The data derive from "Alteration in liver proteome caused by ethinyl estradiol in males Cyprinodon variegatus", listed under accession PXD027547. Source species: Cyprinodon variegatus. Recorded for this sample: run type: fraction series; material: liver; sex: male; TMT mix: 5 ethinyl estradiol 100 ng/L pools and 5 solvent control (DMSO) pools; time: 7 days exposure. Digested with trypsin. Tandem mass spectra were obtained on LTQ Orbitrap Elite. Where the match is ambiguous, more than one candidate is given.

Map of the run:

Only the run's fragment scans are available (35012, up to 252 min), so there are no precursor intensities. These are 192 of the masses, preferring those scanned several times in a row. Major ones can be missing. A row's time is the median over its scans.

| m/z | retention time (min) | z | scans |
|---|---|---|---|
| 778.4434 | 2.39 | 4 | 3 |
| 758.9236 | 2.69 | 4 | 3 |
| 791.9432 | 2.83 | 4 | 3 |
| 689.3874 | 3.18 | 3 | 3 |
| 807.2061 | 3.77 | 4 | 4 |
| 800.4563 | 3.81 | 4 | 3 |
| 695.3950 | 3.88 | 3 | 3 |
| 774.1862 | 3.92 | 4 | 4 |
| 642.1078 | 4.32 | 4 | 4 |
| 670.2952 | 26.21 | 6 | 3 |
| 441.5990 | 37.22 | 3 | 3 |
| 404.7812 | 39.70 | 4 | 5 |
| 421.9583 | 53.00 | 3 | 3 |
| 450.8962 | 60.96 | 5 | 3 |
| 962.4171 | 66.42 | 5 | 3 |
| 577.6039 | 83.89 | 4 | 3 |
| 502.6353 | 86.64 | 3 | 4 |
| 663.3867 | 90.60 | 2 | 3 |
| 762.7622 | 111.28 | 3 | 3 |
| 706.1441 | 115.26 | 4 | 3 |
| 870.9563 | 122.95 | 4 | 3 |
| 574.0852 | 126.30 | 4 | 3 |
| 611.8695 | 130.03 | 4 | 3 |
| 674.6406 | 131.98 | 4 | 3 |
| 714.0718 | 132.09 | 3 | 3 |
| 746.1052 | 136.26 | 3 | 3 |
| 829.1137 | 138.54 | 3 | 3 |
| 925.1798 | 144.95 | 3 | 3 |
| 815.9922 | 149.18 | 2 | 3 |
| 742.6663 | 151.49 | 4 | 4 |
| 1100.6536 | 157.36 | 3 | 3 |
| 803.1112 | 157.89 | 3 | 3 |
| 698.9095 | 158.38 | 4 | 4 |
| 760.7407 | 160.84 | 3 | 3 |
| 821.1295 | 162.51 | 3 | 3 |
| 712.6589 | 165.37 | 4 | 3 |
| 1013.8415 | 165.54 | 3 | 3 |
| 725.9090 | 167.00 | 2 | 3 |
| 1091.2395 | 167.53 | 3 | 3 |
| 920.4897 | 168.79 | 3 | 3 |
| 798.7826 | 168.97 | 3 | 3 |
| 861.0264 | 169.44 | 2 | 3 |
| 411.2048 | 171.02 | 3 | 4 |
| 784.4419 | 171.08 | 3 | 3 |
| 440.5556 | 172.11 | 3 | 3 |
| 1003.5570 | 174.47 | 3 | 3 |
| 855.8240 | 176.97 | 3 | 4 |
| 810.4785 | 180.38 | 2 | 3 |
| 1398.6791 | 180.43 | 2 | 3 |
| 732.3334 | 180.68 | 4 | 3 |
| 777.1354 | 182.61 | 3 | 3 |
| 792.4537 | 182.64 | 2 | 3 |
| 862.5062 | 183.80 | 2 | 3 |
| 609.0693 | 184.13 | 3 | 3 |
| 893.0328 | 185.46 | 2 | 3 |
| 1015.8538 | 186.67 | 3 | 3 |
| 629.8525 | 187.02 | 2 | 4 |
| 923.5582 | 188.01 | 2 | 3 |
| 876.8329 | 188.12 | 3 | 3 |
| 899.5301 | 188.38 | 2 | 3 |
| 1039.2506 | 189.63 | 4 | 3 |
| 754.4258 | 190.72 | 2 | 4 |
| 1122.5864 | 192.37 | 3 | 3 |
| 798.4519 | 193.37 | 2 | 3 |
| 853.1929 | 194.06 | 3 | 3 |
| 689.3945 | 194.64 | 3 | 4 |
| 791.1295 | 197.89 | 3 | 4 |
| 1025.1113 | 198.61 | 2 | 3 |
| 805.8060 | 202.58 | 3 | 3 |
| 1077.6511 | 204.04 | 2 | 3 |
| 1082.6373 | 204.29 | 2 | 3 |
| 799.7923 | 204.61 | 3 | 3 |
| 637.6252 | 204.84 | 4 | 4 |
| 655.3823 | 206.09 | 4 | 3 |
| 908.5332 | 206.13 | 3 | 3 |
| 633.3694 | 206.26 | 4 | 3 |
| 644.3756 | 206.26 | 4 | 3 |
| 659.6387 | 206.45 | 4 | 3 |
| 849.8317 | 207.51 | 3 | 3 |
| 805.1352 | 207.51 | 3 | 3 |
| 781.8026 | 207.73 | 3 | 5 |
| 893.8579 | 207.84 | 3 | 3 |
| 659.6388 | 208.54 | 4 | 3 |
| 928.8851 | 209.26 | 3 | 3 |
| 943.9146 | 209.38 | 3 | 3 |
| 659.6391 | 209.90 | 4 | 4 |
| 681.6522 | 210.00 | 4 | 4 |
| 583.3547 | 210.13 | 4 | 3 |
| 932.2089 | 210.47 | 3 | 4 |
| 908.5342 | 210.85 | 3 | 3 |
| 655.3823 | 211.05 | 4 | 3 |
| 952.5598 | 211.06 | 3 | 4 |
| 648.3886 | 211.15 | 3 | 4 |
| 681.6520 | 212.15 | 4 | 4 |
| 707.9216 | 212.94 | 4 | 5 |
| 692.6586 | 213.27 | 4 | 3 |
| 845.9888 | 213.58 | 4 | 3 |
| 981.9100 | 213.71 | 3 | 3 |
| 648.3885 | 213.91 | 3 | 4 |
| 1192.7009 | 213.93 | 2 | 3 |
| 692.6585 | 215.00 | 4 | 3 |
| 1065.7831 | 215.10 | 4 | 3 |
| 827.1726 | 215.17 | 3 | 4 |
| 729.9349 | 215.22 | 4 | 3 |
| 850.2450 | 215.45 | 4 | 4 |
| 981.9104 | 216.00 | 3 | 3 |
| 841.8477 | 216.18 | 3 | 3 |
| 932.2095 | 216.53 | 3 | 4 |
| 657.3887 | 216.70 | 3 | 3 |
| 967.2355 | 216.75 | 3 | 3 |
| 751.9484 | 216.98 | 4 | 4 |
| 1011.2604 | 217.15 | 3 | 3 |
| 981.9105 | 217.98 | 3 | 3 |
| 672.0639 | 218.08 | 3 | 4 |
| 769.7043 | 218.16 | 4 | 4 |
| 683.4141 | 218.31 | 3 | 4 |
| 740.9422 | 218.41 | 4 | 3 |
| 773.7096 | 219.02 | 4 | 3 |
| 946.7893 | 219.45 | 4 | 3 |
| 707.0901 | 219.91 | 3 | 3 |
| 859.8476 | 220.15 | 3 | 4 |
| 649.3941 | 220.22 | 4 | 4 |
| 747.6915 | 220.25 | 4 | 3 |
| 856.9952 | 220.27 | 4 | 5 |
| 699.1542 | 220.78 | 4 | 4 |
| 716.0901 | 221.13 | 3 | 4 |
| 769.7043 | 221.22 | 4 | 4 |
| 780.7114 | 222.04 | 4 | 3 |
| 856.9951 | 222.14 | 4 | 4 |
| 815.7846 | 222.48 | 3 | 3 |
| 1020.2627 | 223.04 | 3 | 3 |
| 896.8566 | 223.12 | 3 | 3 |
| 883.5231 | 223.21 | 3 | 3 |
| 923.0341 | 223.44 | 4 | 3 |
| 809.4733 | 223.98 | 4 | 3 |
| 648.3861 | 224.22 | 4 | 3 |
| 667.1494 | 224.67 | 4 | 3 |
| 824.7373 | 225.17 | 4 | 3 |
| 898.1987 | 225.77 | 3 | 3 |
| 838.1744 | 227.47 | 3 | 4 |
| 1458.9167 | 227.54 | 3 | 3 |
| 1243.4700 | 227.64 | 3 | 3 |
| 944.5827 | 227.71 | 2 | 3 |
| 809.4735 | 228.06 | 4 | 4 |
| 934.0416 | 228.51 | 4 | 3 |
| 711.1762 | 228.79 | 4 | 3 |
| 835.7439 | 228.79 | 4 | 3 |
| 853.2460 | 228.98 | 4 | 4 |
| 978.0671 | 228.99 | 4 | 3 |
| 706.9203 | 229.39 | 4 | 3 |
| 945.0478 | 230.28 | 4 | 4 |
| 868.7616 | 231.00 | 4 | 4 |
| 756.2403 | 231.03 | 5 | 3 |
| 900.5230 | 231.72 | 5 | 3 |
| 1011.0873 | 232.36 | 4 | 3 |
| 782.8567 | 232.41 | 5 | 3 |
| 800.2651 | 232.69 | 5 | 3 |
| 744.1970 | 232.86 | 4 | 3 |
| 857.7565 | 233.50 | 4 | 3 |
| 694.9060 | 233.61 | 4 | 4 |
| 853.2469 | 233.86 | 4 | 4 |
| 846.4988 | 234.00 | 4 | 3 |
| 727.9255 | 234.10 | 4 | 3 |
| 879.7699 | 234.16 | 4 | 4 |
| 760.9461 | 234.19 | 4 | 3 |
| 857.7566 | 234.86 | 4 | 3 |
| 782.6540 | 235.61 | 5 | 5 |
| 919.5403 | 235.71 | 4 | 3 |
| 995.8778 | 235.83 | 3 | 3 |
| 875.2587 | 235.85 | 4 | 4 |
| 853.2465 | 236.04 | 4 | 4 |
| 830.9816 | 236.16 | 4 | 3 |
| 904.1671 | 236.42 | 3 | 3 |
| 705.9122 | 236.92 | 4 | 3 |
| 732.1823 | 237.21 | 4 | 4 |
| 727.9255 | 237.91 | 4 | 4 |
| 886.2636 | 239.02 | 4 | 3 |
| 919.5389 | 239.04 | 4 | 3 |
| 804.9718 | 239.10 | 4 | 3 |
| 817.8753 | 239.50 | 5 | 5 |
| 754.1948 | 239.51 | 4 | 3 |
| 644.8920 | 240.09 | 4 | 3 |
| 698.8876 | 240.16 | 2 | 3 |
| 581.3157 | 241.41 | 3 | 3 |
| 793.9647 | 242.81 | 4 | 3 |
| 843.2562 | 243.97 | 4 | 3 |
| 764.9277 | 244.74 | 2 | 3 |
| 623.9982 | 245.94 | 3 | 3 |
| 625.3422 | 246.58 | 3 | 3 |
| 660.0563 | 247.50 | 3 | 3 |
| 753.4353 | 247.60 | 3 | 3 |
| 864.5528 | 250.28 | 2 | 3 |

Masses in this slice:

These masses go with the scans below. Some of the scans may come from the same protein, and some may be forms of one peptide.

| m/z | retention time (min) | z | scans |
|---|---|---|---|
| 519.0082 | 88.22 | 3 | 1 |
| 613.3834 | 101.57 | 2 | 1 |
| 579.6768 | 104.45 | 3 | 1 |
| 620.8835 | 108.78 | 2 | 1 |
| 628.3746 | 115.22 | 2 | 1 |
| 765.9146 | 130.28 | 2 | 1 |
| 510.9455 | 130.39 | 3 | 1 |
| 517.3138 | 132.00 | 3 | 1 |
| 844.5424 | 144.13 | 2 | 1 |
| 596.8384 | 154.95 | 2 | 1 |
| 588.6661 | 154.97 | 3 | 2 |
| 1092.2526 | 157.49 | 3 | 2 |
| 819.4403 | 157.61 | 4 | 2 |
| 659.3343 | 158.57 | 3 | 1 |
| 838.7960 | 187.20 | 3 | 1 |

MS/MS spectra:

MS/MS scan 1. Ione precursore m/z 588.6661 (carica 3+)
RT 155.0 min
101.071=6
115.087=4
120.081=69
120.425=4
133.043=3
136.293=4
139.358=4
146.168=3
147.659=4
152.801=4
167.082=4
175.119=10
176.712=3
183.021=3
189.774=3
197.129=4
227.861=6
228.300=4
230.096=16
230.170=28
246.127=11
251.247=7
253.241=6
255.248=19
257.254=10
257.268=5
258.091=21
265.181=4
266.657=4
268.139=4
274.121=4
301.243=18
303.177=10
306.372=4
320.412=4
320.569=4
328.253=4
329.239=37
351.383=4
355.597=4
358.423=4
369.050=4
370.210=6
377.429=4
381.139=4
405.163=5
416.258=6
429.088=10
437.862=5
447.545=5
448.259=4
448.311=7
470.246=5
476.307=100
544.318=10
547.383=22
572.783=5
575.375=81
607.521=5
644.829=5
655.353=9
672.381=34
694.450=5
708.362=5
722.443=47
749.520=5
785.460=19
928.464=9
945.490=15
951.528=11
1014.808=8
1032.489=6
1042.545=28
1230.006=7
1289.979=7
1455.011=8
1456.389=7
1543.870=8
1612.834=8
Peaks accounted for:
175.119 → y1+ +R
303.177 → y2+ +Q
416.258 → y3+ +I
544.318 → y4+ +Q
672.381 → y5+ +Q
785.460 → y6+ +I
945.490 → y7+ +C(cam)
1042.545 → y8+ +P
329.239 → b1+ +(tmt)-V
476.307 → b2+ +F
575.375 → b3+ +V
722.443 → b4+ +F
655.353 → y5-NH3+
928.464 → y7-NH3+
301.243 → a1+
448.311 → a2+
547.383 → a3+
694.450 → a4+
230.096 → PC(cam)-CO internal
246.127 → C(cam)I-CO internal
258.091 → PC(cam) internal
274.121 → C(cam)I internal
370.210 → IQQ internal
101.071 → imm(Q)
120.081 → imm(F)
133.043 → imm(C(cam))
230.170 → intact tag
Peptide matches:
* (tmt)-VFVFPC(cam)IQQIQR (confident)

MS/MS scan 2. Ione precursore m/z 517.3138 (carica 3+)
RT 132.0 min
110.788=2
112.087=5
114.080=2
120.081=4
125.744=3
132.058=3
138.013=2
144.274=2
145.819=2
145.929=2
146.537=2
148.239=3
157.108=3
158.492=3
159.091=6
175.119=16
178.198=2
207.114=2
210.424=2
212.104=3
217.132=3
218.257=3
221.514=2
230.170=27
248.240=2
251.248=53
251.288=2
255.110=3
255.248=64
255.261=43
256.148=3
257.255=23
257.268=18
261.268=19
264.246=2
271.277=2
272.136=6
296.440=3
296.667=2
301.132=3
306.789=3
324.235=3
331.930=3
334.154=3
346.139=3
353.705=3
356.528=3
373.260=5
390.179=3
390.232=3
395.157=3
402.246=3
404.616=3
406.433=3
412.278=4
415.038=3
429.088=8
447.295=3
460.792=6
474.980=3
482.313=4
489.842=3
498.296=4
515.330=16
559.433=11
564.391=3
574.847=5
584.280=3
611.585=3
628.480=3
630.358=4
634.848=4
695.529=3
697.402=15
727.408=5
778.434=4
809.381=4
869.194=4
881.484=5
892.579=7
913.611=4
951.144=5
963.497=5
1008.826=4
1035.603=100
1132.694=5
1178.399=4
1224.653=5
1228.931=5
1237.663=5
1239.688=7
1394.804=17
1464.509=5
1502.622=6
Peaks accounted for:
175.119 → y1+ +R
402.246 → y3+ +LN
515.330 → y4+ +L
630.358 → y5+ +D
963.497 → y7+ +WF
460.792 → b3++ +(tmt)-K(tmt)WF
1035.603 → b4+ +D
574.847 → b5++ +L
157.108 → y1-H2O+
272.136 → y2-NH3+
559.433 → a1+
892.579 → a3+
112.087 → imm(R-NH3)
120.081 → imm(F)
159.091 → imm(W)
230.170 → intact tag
Peptide matches:
* (tmt)-K(tmt)WFDLLNR (leaning)

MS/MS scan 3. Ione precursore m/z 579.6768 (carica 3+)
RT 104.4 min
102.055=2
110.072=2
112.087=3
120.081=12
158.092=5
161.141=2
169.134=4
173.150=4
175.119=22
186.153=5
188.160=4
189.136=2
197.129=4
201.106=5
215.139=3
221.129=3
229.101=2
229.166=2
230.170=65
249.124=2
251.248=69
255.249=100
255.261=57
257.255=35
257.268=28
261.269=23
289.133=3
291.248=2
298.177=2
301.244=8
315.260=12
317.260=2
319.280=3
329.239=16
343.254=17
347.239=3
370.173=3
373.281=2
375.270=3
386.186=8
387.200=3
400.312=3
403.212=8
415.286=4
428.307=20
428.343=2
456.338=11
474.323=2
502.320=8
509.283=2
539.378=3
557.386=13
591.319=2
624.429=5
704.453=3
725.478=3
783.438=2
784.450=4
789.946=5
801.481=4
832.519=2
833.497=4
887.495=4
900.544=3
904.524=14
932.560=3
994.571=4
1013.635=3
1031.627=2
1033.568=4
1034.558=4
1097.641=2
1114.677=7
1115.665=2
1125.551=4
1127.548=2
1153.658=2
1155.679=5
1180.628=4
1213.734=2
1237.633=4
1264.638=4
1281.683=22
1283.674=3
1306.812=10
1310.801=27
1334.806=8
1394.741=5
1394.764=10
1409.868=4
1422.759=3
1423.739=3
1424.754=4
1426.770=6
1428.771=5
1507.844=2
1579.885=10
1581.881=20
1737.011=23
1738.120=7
Peaks accounted for:
175.119 → y1+ +R
403.212 → y3+ +PM
904.524 → y6+ +SGK(tmt)
1033.568 → y7+ +E
1180.628 → y8+ +F
1281.683 → y9+ +T
1394.764 → y10+ +I
343.254 → b1+ +(tmt)-L
456.338 → b2+ +I
557.386 → b3+ +T
704.453 → b4+ +F
833.497 → b5+ +E
1334.806 → b8+ +SGK(tmt)
158.092 → y1-NH3+
289.133 → y2-NH3+
386.186 → y3-NH3+
887.495 → y6-NH3+
539.378 → b3-H2O+
315.260 → a1+
428.343 → a2+
1306.812 → a8+
1737.011 → prec+
502.320 → SGK(tmt) internal
102.055 → imm(E)
112.087 → imm(R-NH3)
120.081 → imm(F)
230.170 → intact tag
Peptide matches:
* (tmt)-LITFESGK(tmt)PMR (confident)

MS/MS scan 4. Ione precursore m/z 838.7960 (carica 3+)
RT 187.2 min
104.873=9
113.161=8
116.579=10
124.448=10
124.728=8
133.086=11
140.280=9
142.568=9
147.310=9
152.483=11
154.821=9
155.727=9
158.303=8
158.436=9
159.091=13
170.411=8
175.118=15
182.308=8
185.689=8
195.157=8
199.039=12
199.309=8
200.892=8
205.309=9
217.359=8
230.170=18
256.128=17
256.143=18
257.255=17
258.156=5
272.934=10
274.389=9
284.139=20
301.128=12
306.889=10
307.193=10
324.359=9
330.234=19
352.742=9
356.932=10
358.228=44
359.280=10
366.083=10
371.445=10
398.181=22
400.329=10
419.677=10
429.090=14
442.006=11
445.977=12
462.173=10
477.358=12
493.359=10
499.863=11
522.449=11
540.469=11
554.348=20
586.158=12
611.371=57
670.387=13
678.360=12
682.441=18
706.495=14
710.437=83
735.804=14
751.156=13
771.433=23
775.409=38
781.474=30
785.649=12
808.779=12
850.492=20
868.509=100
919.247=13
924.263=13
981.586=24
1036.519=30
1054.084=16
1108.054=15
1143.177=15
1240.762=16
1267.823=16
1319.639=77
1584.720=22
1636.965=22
Peaks accounted for:
175.118 → y1+ +R
678.360 → y6+
775.409 → y7+ +P
1036.519 → y9+ +NF
358.228 → b1+ +(tmt)-Q
554.348 → b3+ +PV
611.371 → b4+ +G
710.437 → b5+ +V
781.474 → b6+ +A
868.509 → b7+ +S
981.586 → b8+ +I
258.156 → y2-H2O+
850.492 → b7-H2O+
330.234 → a1+
682.441 → a5+
256.128 → PSA internal
256.143 → PW-CO internal
284.139 → PW internal
301.128 → WN internal
398.181 → PWN internal
159.091 → imm(W)
230.170 → intact tag
Peptide matches:
* (tmt)-QPVGVASIITPWNFPSAMITR (confident)

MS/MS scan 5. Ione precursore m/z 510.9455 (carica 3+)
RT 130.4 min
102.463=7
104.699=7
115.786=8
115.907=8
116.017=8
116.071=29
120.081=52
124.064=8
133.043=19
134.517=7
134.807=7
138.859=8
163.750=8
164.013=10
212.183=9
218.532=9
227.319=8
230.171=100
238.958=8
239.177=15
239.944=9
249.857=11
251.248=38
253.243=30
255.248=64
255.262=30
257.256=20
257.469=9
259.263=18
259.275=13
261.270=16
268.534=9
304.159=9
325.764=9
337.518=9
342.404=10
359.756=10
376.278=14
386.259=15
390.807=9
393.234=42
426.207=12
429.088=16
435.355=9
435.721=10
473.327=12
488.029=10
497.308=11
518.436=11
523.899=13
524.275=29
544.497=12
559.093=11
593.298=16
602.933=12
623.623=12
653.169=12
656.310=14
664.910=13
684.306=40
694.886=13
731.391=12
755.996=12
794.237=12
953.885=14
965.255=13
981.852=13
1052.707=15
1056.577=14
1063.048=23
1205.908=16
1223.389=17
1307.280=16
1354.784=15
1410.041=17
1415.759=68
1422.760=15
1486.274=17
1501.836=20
Peaks accounted for:
116.071 → y1+ +P
473.327 → y2+ +K(tmt)
393.234 → b1+ +(tmt)-Y
524.275 → b2+ +M
684.306 → b3+ +C(cam)
1415.759 → b8+
656.310 → a3+
120.081 → imm(F)
133.043 → imm(C(cam))
230.171 → intact tag
Peptide matches:
* (tmt)-YMC(cam)FGGLK(tmt)P (fairly confident)

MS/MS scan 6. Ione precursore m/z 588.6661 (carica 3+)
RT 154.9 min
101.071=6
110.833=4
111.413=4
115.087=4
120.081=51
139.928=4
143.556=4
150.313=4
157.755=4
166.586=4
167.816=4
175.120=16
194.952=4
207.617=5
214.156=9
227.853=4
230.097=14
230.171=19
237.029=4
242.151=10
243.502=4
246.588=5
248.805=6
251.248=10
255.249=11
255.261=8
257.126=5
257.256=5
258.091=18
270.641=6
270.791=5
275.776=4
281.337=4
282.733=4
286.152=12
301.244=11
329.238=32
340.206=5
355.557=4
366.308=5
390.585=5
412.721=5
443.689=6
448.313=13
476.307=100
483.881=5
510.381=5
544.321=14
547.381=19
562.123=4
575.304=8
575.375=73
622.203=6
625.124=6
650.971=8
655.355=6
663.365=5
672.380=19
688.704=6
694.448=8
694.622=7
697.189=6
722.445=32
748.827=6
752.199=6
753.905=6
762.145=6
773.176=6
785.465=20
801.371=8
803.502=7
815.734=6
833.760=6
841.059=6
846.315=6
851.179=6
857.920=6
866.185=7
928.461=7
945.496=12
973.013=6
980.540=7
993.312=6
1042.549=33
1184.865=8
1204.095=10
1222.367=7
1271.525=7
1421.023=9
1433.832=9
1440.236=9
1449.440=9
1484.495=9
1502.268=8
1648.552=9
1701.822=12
Same precursor as scan 1 and at about the same time. Recurring here: scan 1's b3+, b4+, y1+, y4+, y5+, y6+, y7+ and y8+.
Peaks accounted for:
175.120 → y1+ +R
544.321 → y4+ +QIQ
672.380 → y5+ +Q
785.465 → y6+ +I
945.496 → y7+ +C(cam)
1042.549 → y8+ +P
329.238 → b1+ +(tmt)-V
476.307 → b2+ +F
575.375 → b3+ +V
722.445 → b4+ +F
286.152 → y2-NH3+
655.355 → y5-NH3+
928.461 → y7-NH3+
301.244 → a1+
448.313 → a2+
547.381 → a3+
694.448 → a4+
214.156 → IQ-CO internal
230.097 → PC(cam)-CO internal
242.151 → IQ internal
257.126 → QQ internal
258.091 → PC(cam) internal
101.071 → imm(Q)
120.081 → imm(F)
230.171 → intact tag
Peptide matches:
* (tmt)-VFVFPC(cam)IQQIQR (confident)

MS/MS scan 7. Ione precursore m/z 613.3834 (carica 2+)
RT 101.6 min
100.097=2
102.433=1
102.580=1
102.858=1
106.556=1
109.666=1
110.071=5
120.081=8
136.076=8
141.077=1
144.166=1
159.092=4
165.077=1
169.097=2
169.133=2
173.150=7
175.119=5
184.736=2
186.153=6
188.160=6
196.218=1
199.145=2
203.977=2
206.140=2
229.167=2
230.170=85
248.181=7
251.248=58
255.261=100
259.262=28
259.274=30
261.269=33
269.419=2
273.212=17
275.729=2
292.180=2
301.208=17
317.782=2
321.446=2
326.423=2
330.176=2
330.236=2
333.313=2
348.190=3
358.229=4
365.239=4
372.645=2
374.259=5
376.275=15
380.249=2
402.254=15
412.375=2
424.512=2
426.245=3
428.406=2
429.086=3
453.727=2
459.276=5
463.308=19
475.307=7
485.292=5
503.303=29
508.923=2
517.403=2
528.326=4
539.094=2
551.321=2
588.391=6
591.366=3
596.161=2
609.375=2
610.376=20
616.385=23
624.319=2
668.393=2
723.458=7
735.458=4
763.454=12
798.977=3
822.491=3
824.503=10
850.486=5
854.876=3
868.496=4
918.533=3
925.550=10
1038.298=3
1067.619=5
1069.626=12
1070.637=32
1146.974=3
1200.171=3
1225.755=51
Peaks accounted for:
376.275 → y1+ +K(tmt)
463.308 → y2+ +S
610.376 → y3+ +F
723.458 → y4+ +L
824.503 → y5+ +T
925.550 → y6+ +T
301.208 → b1+ +(tmt)-A
402.254 → b2+ +T
503.303 → b3+ +T
616.385 → b4+ +L
763.454 → b5+ +F
850.486 → b6+ +S
485.292 → b3-H2O+
273.212 → a1+
374.259 → a2+
475.307 → a3+
588.391 → a4+
735.458 → a5+
822.491 → a6+
1225.755 → prec+
348.190 → LFS internal
120.081 → imm(F)
230.170 → intact tag
Peptide matches:
* (tmt)-ATTLFSK(tmt) (confident)

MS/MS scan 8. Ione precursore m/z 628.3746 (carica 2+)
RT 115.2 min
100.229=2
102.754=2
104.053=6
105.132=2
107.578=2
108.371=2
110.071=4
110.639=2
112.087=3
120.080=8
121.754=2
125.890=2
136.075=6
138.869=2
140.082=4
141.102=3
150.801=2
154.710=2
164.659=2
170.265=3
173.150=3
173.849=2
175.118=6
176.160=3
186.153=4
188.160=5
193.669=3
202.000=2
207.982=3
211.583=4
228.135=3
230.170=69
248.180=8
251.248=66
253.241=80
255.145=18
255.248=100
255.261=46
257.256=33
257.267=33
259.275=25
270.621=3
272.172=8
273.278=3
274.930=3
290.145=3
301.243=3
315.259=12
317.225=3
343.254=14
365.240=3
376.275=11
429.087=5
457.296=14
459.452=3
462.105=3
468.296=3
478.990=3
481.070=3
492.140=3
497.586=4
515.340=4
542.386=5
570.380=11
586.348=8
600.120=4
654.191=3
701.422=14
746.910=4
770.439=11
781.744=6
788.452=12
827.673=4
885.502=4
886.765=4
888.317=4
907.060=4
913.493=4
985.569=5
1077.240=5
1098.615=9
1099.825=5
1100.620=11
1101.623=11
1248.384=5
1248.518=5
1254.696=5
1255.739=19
Peaks accounted for:
175.118 → y1+ +R
272.172 → y2+ +P
468.296 → y4+ +PV
913.493 → y8+
343.254 → b1+ +(tmt)-L
457.296 → b2+ +N
570.380 → b3+ +L
701.422 → b4+ +M
788.452 → b5+ +S
885.502 → b6+ +P
255.145 → y2-NH3+
770.439 → b5-H2O+
315.259 → a1+
542.386 → a3+
1255.739 → prec+
104.053 → imm(M)
112.087 → imm(R-NH3)
230.170 → intact tag
Peptide matches:
* (tmt)-LNLMSPVPR (confident)

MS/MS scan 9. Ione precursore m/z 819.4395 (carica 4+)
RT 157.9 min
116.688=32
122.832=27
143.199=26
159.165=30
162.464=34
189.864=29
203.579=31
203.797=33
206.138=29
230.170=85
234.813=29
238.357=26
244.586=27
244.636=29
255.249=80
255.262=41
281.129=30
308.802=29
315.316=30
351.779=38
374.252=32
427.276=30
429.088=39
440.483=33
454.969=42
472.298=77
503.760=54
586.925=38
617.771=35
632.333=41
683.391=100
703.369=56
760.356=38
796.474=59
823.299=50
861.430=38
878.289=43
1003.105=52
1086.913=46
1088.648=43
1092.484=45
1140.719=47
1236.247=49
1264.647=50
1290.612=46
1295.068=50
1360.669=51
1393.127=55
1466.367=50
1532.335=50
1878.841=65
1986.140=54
Peaks accounted for:
632.333 → y6+
703.369 → y7+ +A
861.430 → y9+ +SA
1360.669 → y14+
472.298 → b2+ +(tmt)-EI
683.391 → b4+ +PN
796.474 → b5+ +L
230.170 → intact tag
Peptide matches:
* (tmt)-EIPNLPPVAAHTANFLLNASNSAATPASTR (tentative)

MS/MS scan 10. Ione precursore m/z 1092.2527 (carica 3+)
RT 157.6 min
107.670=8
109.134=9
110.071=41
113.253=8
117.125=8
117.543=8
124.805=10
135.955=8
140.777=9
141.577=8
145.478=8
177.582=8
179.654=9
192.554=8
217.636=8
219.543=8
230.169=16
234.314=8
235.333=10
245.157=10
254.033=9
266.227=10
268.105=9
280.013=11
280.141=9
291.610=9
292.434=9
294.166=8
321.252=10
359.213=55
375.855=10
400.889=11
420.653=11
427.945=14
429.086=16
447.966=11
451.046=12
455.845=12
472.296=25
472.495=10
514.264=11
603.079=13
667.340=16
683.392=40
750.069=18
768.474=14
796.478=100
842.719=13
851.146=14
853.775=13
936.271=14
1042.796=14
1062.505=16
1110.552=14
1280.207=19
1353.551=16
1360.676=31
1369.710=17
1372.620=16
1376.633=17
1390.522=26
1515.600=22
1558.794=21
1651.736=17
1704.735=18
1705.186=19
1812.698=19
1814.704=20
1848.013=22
Peaks accounted for:
1062.505 → y11+
1360.676 → y14+ +LNA
359.213 → b1+ +(tmt)-E
472.296 → b2+ +I
683.392 → b4+ +PN
796.478 → b5+ +L
514.264 → y5-NH3+
280.141 → AAH internal
110.071 → imm(H)
230.169 → intact tag
Peptide matches:
* (tmt)-EIPNLPPVAAHTANFLLNASNSAATPASTR (tentative)

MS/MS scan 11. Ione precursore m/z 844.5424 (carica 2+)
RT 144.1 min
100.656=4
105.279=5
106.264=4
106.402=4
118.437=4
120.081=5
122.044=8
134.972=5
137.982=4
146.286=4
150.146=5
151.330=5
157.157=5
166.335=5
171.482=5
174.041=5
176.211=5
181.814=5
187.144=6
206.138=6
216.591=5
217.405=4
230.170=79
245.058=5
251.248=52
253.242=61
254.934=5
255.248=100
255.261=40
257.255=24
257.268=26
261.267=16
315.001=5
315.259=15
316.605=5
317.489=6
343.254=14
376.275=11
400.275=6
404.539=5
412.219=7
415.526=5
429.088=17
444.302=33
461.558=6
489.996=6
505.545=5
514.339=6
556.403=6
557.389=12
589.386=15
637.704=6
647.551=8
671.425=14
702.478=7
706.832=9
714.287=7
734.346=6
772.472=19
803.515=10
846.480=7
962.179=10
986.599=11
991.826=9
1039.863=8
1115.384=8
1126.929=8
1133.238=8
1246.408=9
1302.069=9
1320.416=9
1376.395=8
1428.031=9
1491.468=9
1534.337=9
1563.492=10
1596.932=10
Peaks accounted for:
376.275 → y1+ +K(tmt)
589.386 → y3+ +NV
702.478 → y4+ +L
803.515 → y5+ +T
343.254 → b1+ +(tmt)-I
444.302 → b2+ +T
557.389 → b3+ +L
671.425 → b4+ +N
772.472 → b5+ +T
986.599 → b7+ +LT
315.259 → a1+
230.170 → intact tag
Peptide matches:
* (tmt)-ITLNTLTLNVK(tmt) (confident)

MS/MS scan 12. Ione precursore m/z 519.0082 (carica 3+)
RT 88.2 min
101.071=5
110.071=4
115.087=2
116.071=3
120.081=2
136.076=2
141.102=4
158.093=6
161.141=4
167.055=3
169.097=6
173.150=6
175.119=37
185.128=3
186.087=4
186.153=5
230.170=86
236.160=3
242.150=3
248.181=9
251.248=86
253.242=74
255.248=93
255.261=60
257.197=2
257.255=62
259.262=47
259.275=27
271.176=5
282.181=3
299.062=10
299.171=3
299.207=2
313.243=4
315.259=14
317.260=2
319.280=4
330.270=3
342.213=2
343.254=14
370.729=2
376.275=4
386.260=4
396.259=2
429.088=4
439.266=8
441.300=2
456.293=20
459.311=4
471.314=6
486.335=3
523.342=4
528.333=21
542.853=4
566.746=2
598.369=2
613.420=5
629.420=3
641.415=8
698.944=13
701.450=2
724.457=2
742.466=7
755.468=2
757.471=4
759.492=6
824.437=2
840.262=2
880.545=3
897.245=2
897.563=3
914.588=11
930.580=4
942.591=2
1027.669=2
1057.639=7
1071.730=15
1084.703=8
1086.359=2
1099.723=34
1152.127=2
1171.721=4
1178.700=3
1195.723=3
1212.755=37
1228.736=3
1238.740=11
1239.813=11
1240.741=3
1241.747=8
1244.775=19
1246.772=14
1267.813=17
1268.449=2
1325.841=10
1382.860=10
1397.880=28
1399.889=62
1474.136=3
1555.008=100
Peaks accounted for:
175.119 → y1+ +R
456.293 → y4+ +PAI
914.588 → y6+ +TK(tmt)
1027.669 → y7+ +I
1084.703 → y8+ +G
542.853 → y8++
1212.755 → y9+ +Q
343.254 → b1+ +(tmt)-I
471.314 → b2+ +Q
528.333 → b3+ +G
641.415 → b4+ +I
742.466 → b5+ +T
1099.723 → b6+ +K(tmt)
1267.813 → b8+ +PA
158.093 → y1-NH3+
271.176 → y2-NH3+
342.213 → y3-NH3+
439.266 → y4-NH3+
897.563 → y6-NH3+
1195.723 → y9-NH3+
598.369 → y9-NH3++
724.457 → b5-H2O+
315.259 → a1+
613.420 → a4+
1071.730 → a6+
1239.813 → a8+
1555.008 → prec+
282.181 → PAI internal
299.171 → QGI internal
629.420 → GITK(tmt) internal
101.071 → imm(Q)
230.170 → intact tag
Peptide matches:
* (tmt)-IQGITK(tmt)PAIR (confident)

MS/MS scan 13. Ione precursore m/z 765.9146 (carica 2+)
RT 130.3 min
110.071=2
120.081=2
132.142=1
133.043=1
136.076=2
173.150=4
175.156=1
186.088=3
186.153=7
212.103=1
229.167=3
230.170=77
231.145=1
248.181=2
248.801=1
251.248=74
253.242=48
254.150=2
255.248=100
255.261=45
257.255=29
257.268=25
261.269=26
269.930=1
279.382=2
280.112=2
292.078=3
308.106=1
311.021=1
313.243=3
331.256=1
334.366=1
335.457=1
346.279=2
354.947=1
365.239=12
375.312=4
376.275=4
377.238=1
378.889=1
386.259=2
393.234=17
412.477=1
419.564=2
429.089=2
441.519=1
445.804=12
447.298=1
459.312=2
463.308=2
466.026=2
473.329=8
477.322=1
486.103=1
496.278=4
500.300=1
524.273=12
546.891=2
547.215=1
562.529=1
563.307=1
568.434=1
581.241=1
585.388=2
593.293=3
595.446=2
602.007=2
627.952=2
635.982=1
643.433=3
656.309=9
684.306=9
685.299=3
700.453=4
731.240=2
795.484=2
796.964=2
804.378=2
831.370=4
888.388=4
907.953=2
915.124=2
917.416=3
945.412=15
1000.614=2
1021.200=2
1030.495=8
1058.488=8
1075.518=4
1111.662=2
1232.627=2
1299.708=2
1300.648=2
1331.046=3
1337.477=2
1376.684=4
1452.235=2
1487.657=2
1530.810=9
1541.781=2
The same neutral mass as scan 5, in a different charge state and at about the same time. Recurring here: that scan's b1+, b2+, b3+ and y2+.
Peaks accounted for:
473.329 → y2+ +K(tmt)P
643.433 → y4+ +GL
700.453 → y5+ +G
393.234 → b1+ +(tmt)-Y
524.273 → b2+ +M
684.306 → b3+ +C(cam)
831.370 → b4+ +F
888.388 → b5+ +G
945.412 → b6+ +G
1058.488 → b7+ +L
365.239 → a1+
496.278 → a2+
656.309 → a3+
917.416 → a6+
1030.495 → a7+
1530.810 → prec+
120.081 → imm(F)
133.043 → imm(C(cam))
136.076 → imm(Y)
230.170 → intact tag
Peptide matches:
* (tmt)-YMC(cam)FGGLK(tmt)P (confident)

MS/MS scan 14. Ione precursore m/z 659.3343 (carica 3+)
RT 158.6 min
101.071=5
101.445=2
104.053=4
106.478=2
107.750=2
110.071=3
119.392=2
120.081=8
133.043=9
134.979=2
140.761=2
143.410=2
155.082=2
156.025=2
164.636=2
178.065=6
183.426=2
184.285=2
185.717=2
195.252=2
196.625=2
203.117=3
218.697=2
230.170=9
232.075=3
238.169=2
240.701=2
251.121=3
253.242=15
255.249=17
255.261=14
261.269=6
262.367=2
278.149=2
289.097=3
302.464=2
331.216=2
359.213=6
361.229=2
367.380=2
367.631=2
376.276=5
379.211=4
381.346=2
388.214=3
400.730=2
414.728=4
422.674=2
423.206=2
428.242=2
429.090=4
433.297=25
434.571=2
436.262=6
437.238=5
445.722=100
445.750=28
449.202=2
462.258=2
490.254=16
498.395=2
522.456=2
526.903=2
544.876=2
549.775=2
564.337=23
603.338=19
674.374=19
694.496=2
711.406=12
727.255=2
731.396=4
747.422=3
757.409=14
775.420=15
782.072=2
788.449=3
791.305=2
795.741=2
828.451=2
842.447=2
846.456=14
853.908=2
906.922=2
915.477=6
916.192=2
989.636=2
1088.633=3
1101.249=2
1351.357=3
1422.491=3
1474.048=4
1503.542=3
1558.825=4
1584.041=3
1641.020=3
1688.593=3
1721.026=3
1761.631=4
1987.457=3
Peaks accounted for:
376.276 → y1+ +K(tmt)
433.297 → y2+ +G
564.337 → y3+ +M
711.406 → y4+ +F
842.447 → y5+ +M
359.213 → b1+ +(tmt)-E
490.254 → b2+ +M
603.338 → b3+ +L
674.374 → b4+ +A
775.420 → b5+ +T
846.456 → b6+ +A
757.409 → b5-H2O+
828.451 → b6-H2O+
331.216 → a1+
462.258 → a2+
747.422 → a5+
101.071 → imm(Q)
104.053 → imm(M)
120.081 → imm(F)
133.043 → imm(C(cam))
230.170 → intact tag
Peptide matches:
* (tmt)-EMLATAC(cam)QMFMGK(tmt) (confident)

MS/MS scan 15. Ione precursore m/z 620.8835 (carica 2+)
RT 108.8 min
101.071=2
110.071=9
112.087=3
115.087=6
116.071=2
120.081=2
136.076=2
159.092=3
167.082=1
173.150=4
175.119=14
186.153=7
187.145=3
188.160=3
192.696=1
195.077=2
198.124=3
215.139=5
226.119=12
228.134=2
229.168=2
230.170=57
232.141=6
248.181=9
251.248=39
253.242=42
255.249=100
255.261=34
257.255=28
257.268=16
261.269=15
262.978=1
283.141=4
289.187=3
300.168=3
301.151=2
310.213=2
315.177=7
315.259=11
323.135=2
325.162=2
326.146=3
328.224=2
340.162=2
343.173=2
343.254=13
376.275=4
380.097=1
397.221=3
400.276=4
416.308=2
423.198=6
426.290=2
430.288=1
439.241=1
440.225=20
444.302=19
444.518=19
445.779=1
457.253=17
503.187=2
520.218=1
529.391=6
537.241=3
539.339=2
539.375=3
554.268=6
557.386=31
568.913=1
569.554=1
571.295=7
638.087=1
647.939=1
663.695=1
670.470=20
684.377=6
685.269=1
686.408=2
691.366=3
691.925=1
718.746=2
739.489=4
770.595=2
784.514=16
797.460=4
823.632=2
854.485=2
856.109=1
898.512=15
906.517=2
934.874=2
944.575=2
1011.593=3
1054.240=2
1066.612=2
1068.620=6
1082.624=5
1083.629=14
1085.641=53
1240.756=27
Peaks accounted for:
175.119 → y1+ +R
232.141 → y2+ +G
457.253 → y4+ +PQ
571.295 → y5+ +N
684.377 → y6+ +L
797.460 → y7+ +L
898.512 → y8+ +T
343.254 → b1+ +(tmt)-L
444.302 → b2+ +T
557.386 → b3+ +L
670.470 → b4+ +L
784.514 → b5+ +N
343.173 → y3-NH3+
439.241 → y4-H2O+
440.225 → y4-NH3+
554.268 → y5-NH3+
426.290 → b2-H2O+
539.375 → b3-H2O+
315.259 → a1+
416.308 → a2+
529.391 → a3+
1240.756 → prec+
283.141 → PQG internal
310.213 → TLL-H2O internal
328.224 → TLL internal
340.162 → NPQ internal
101.071 → imm(Q)
112.087 → imm(R-NH3)
230.170 → intact tag
Peptide matches:
* (tmt)-LTLLNPQGR (confident)

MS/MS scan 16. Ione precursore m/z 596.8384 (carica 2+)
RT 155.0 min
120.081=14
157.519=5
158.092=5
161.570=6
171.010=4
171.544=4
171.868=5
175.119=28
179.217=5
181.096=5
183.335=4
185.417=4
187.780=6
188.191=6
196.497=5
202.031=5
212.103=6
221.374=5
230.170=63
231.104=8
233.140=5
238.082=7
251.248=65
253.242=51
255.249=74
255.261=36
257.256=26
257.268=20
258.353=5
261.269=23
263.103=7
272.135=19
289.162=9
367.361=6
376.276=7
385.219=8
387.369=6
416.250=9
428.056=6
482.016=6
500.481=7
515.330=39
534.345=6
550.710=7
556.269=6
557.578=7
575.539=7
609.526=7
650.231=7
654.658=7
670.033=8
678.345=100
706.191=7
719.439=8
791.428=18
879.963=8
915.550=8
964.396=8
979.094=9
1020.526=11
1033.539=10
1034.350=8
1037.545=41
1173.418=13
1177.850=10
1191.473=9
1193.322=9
Peaks accounted for:
175.119 → y1+ +R
289.162 → y2+ +N
515.330 → y4+ +LL
416.250 → b1+ +(tmt)-W
678.345 → b3+ +FD
791.428 → b4+ +L
158.092 → y1-NH3+
272.135 → y2-NH3+
385.219 → y3-NH3+
120.081 → imm(F)
230.170 → intact tag
Peptide matches:
* (tmt)-WFDLLNR (tentative)

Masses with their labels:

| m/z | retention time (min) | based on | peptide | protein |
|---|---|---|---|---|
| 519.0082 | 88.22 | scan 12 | (tmt)-IQGITK(tmt)PAIR | Histone H4 (A0A3Q2CYS5) |
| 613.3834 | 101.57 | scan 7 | (tmt)-ATTLFSK(tmt) | ATP-citrate synthase (A0A3Q2CBX8) |
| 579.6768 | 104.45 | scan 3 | (tmt)-LITFESGK(tmt)PMR | Succinate-semialdehyde dehydrogenase, mitochondrial (A0A3Q2E5H8) |
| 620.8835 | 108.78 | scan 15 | (tmt)-LTLLNPQGR | ATP-citrate synthase (A0A3Q2CBX8) |
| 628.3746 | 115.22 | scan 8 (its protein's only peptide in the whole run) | (tmt)-LNLMSPVPR | BCL2-associated athanogene 6 (A0A3Q2CXS7) (rests on one peptide) |
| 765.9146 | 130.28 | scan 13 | (tmt)-YMC(cam)FGGLK(tmt)P | Succinate-semialdehyde dehydrogenase, mitochondrial (A0A3Q2E5H8) |
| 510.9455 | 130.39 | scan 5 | (tmt)-YMC(cam)FGGLK(tmt)P | Succinate-semialdehyde dehydrogenase, mitochondrial (A0A3Q2E5H8) |
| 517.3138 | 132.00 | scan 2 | (tmt)-K(tmt)WFDLLNR (uncertain) | Succinate-semialdehyde dehydrogenase, mitochondrial (A0A3Q2E5H8), if the peptide is right |
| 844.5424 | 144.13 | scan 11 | (tmt)-ITLNTLTLNVK(tmt) | Flotillin (A0A3Q2G6T6) |
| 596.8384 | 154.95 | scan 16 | (tmt)-WFDLLNR (uncertain) | Succinate-semialdehyde dehydrogenase, mitochondrial (A0A3Q2E5H8), if the peptide is right |
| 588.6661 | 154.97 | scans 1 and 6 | (tmt)-VFVFPC(cam)IQQIQR | Flotillin (A0A3Q2G6T6) |
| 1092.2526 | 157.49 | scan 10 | (tmt)-EIPNLPPVAAHTANFLLNASNSAATPASTR (uncertain) | ATP-citrate synthase (A0A3Q2CBX8), if the peptide is right |
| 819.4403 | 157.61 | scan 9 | (tmt)-EIPNLPPVAAHTANFLLNASNSAATPASTR (uncertain) | ATP-citrate synthase (A0A3Q2CBX8), if the peptide is right |
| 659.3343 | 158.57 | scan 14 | (tmt)-EMLATAC(cam)QMFMGK(tmt) | Flotillin (A0A3Q2G6T6) |
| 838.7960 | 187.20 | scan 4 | (tmt)-QPVGVASIITPWNFPSAMITR | Succinate-semialdehyde dehydrogenase, mitochondrial (A0A3Q2E5H8) |

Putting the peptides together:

- Scans 1, 6, 11 and 14: 3 peptides of Flotillin (A0A3Q2G6T6). These scans cover residues 29-51 and 79-91 of its 427 residues.
- Scans 3, 4, 5 and 13: 3 peptides of Succinate-semialdehyde dehydrogenase, mitochondrial (A0A3Q2E5H8). These scans cover residues 119-129, 171-191 and 467-475 of its 475 residues. Scans 2 and 16 may belong here too.
- Scans 7 and 15: 2 peptides of ATP-citrate synthase (A0A3Q2CBX8). These scans cover residues 266-274 and 490-496 of its 1102 residues. Scans 9 and 10 may belong here too.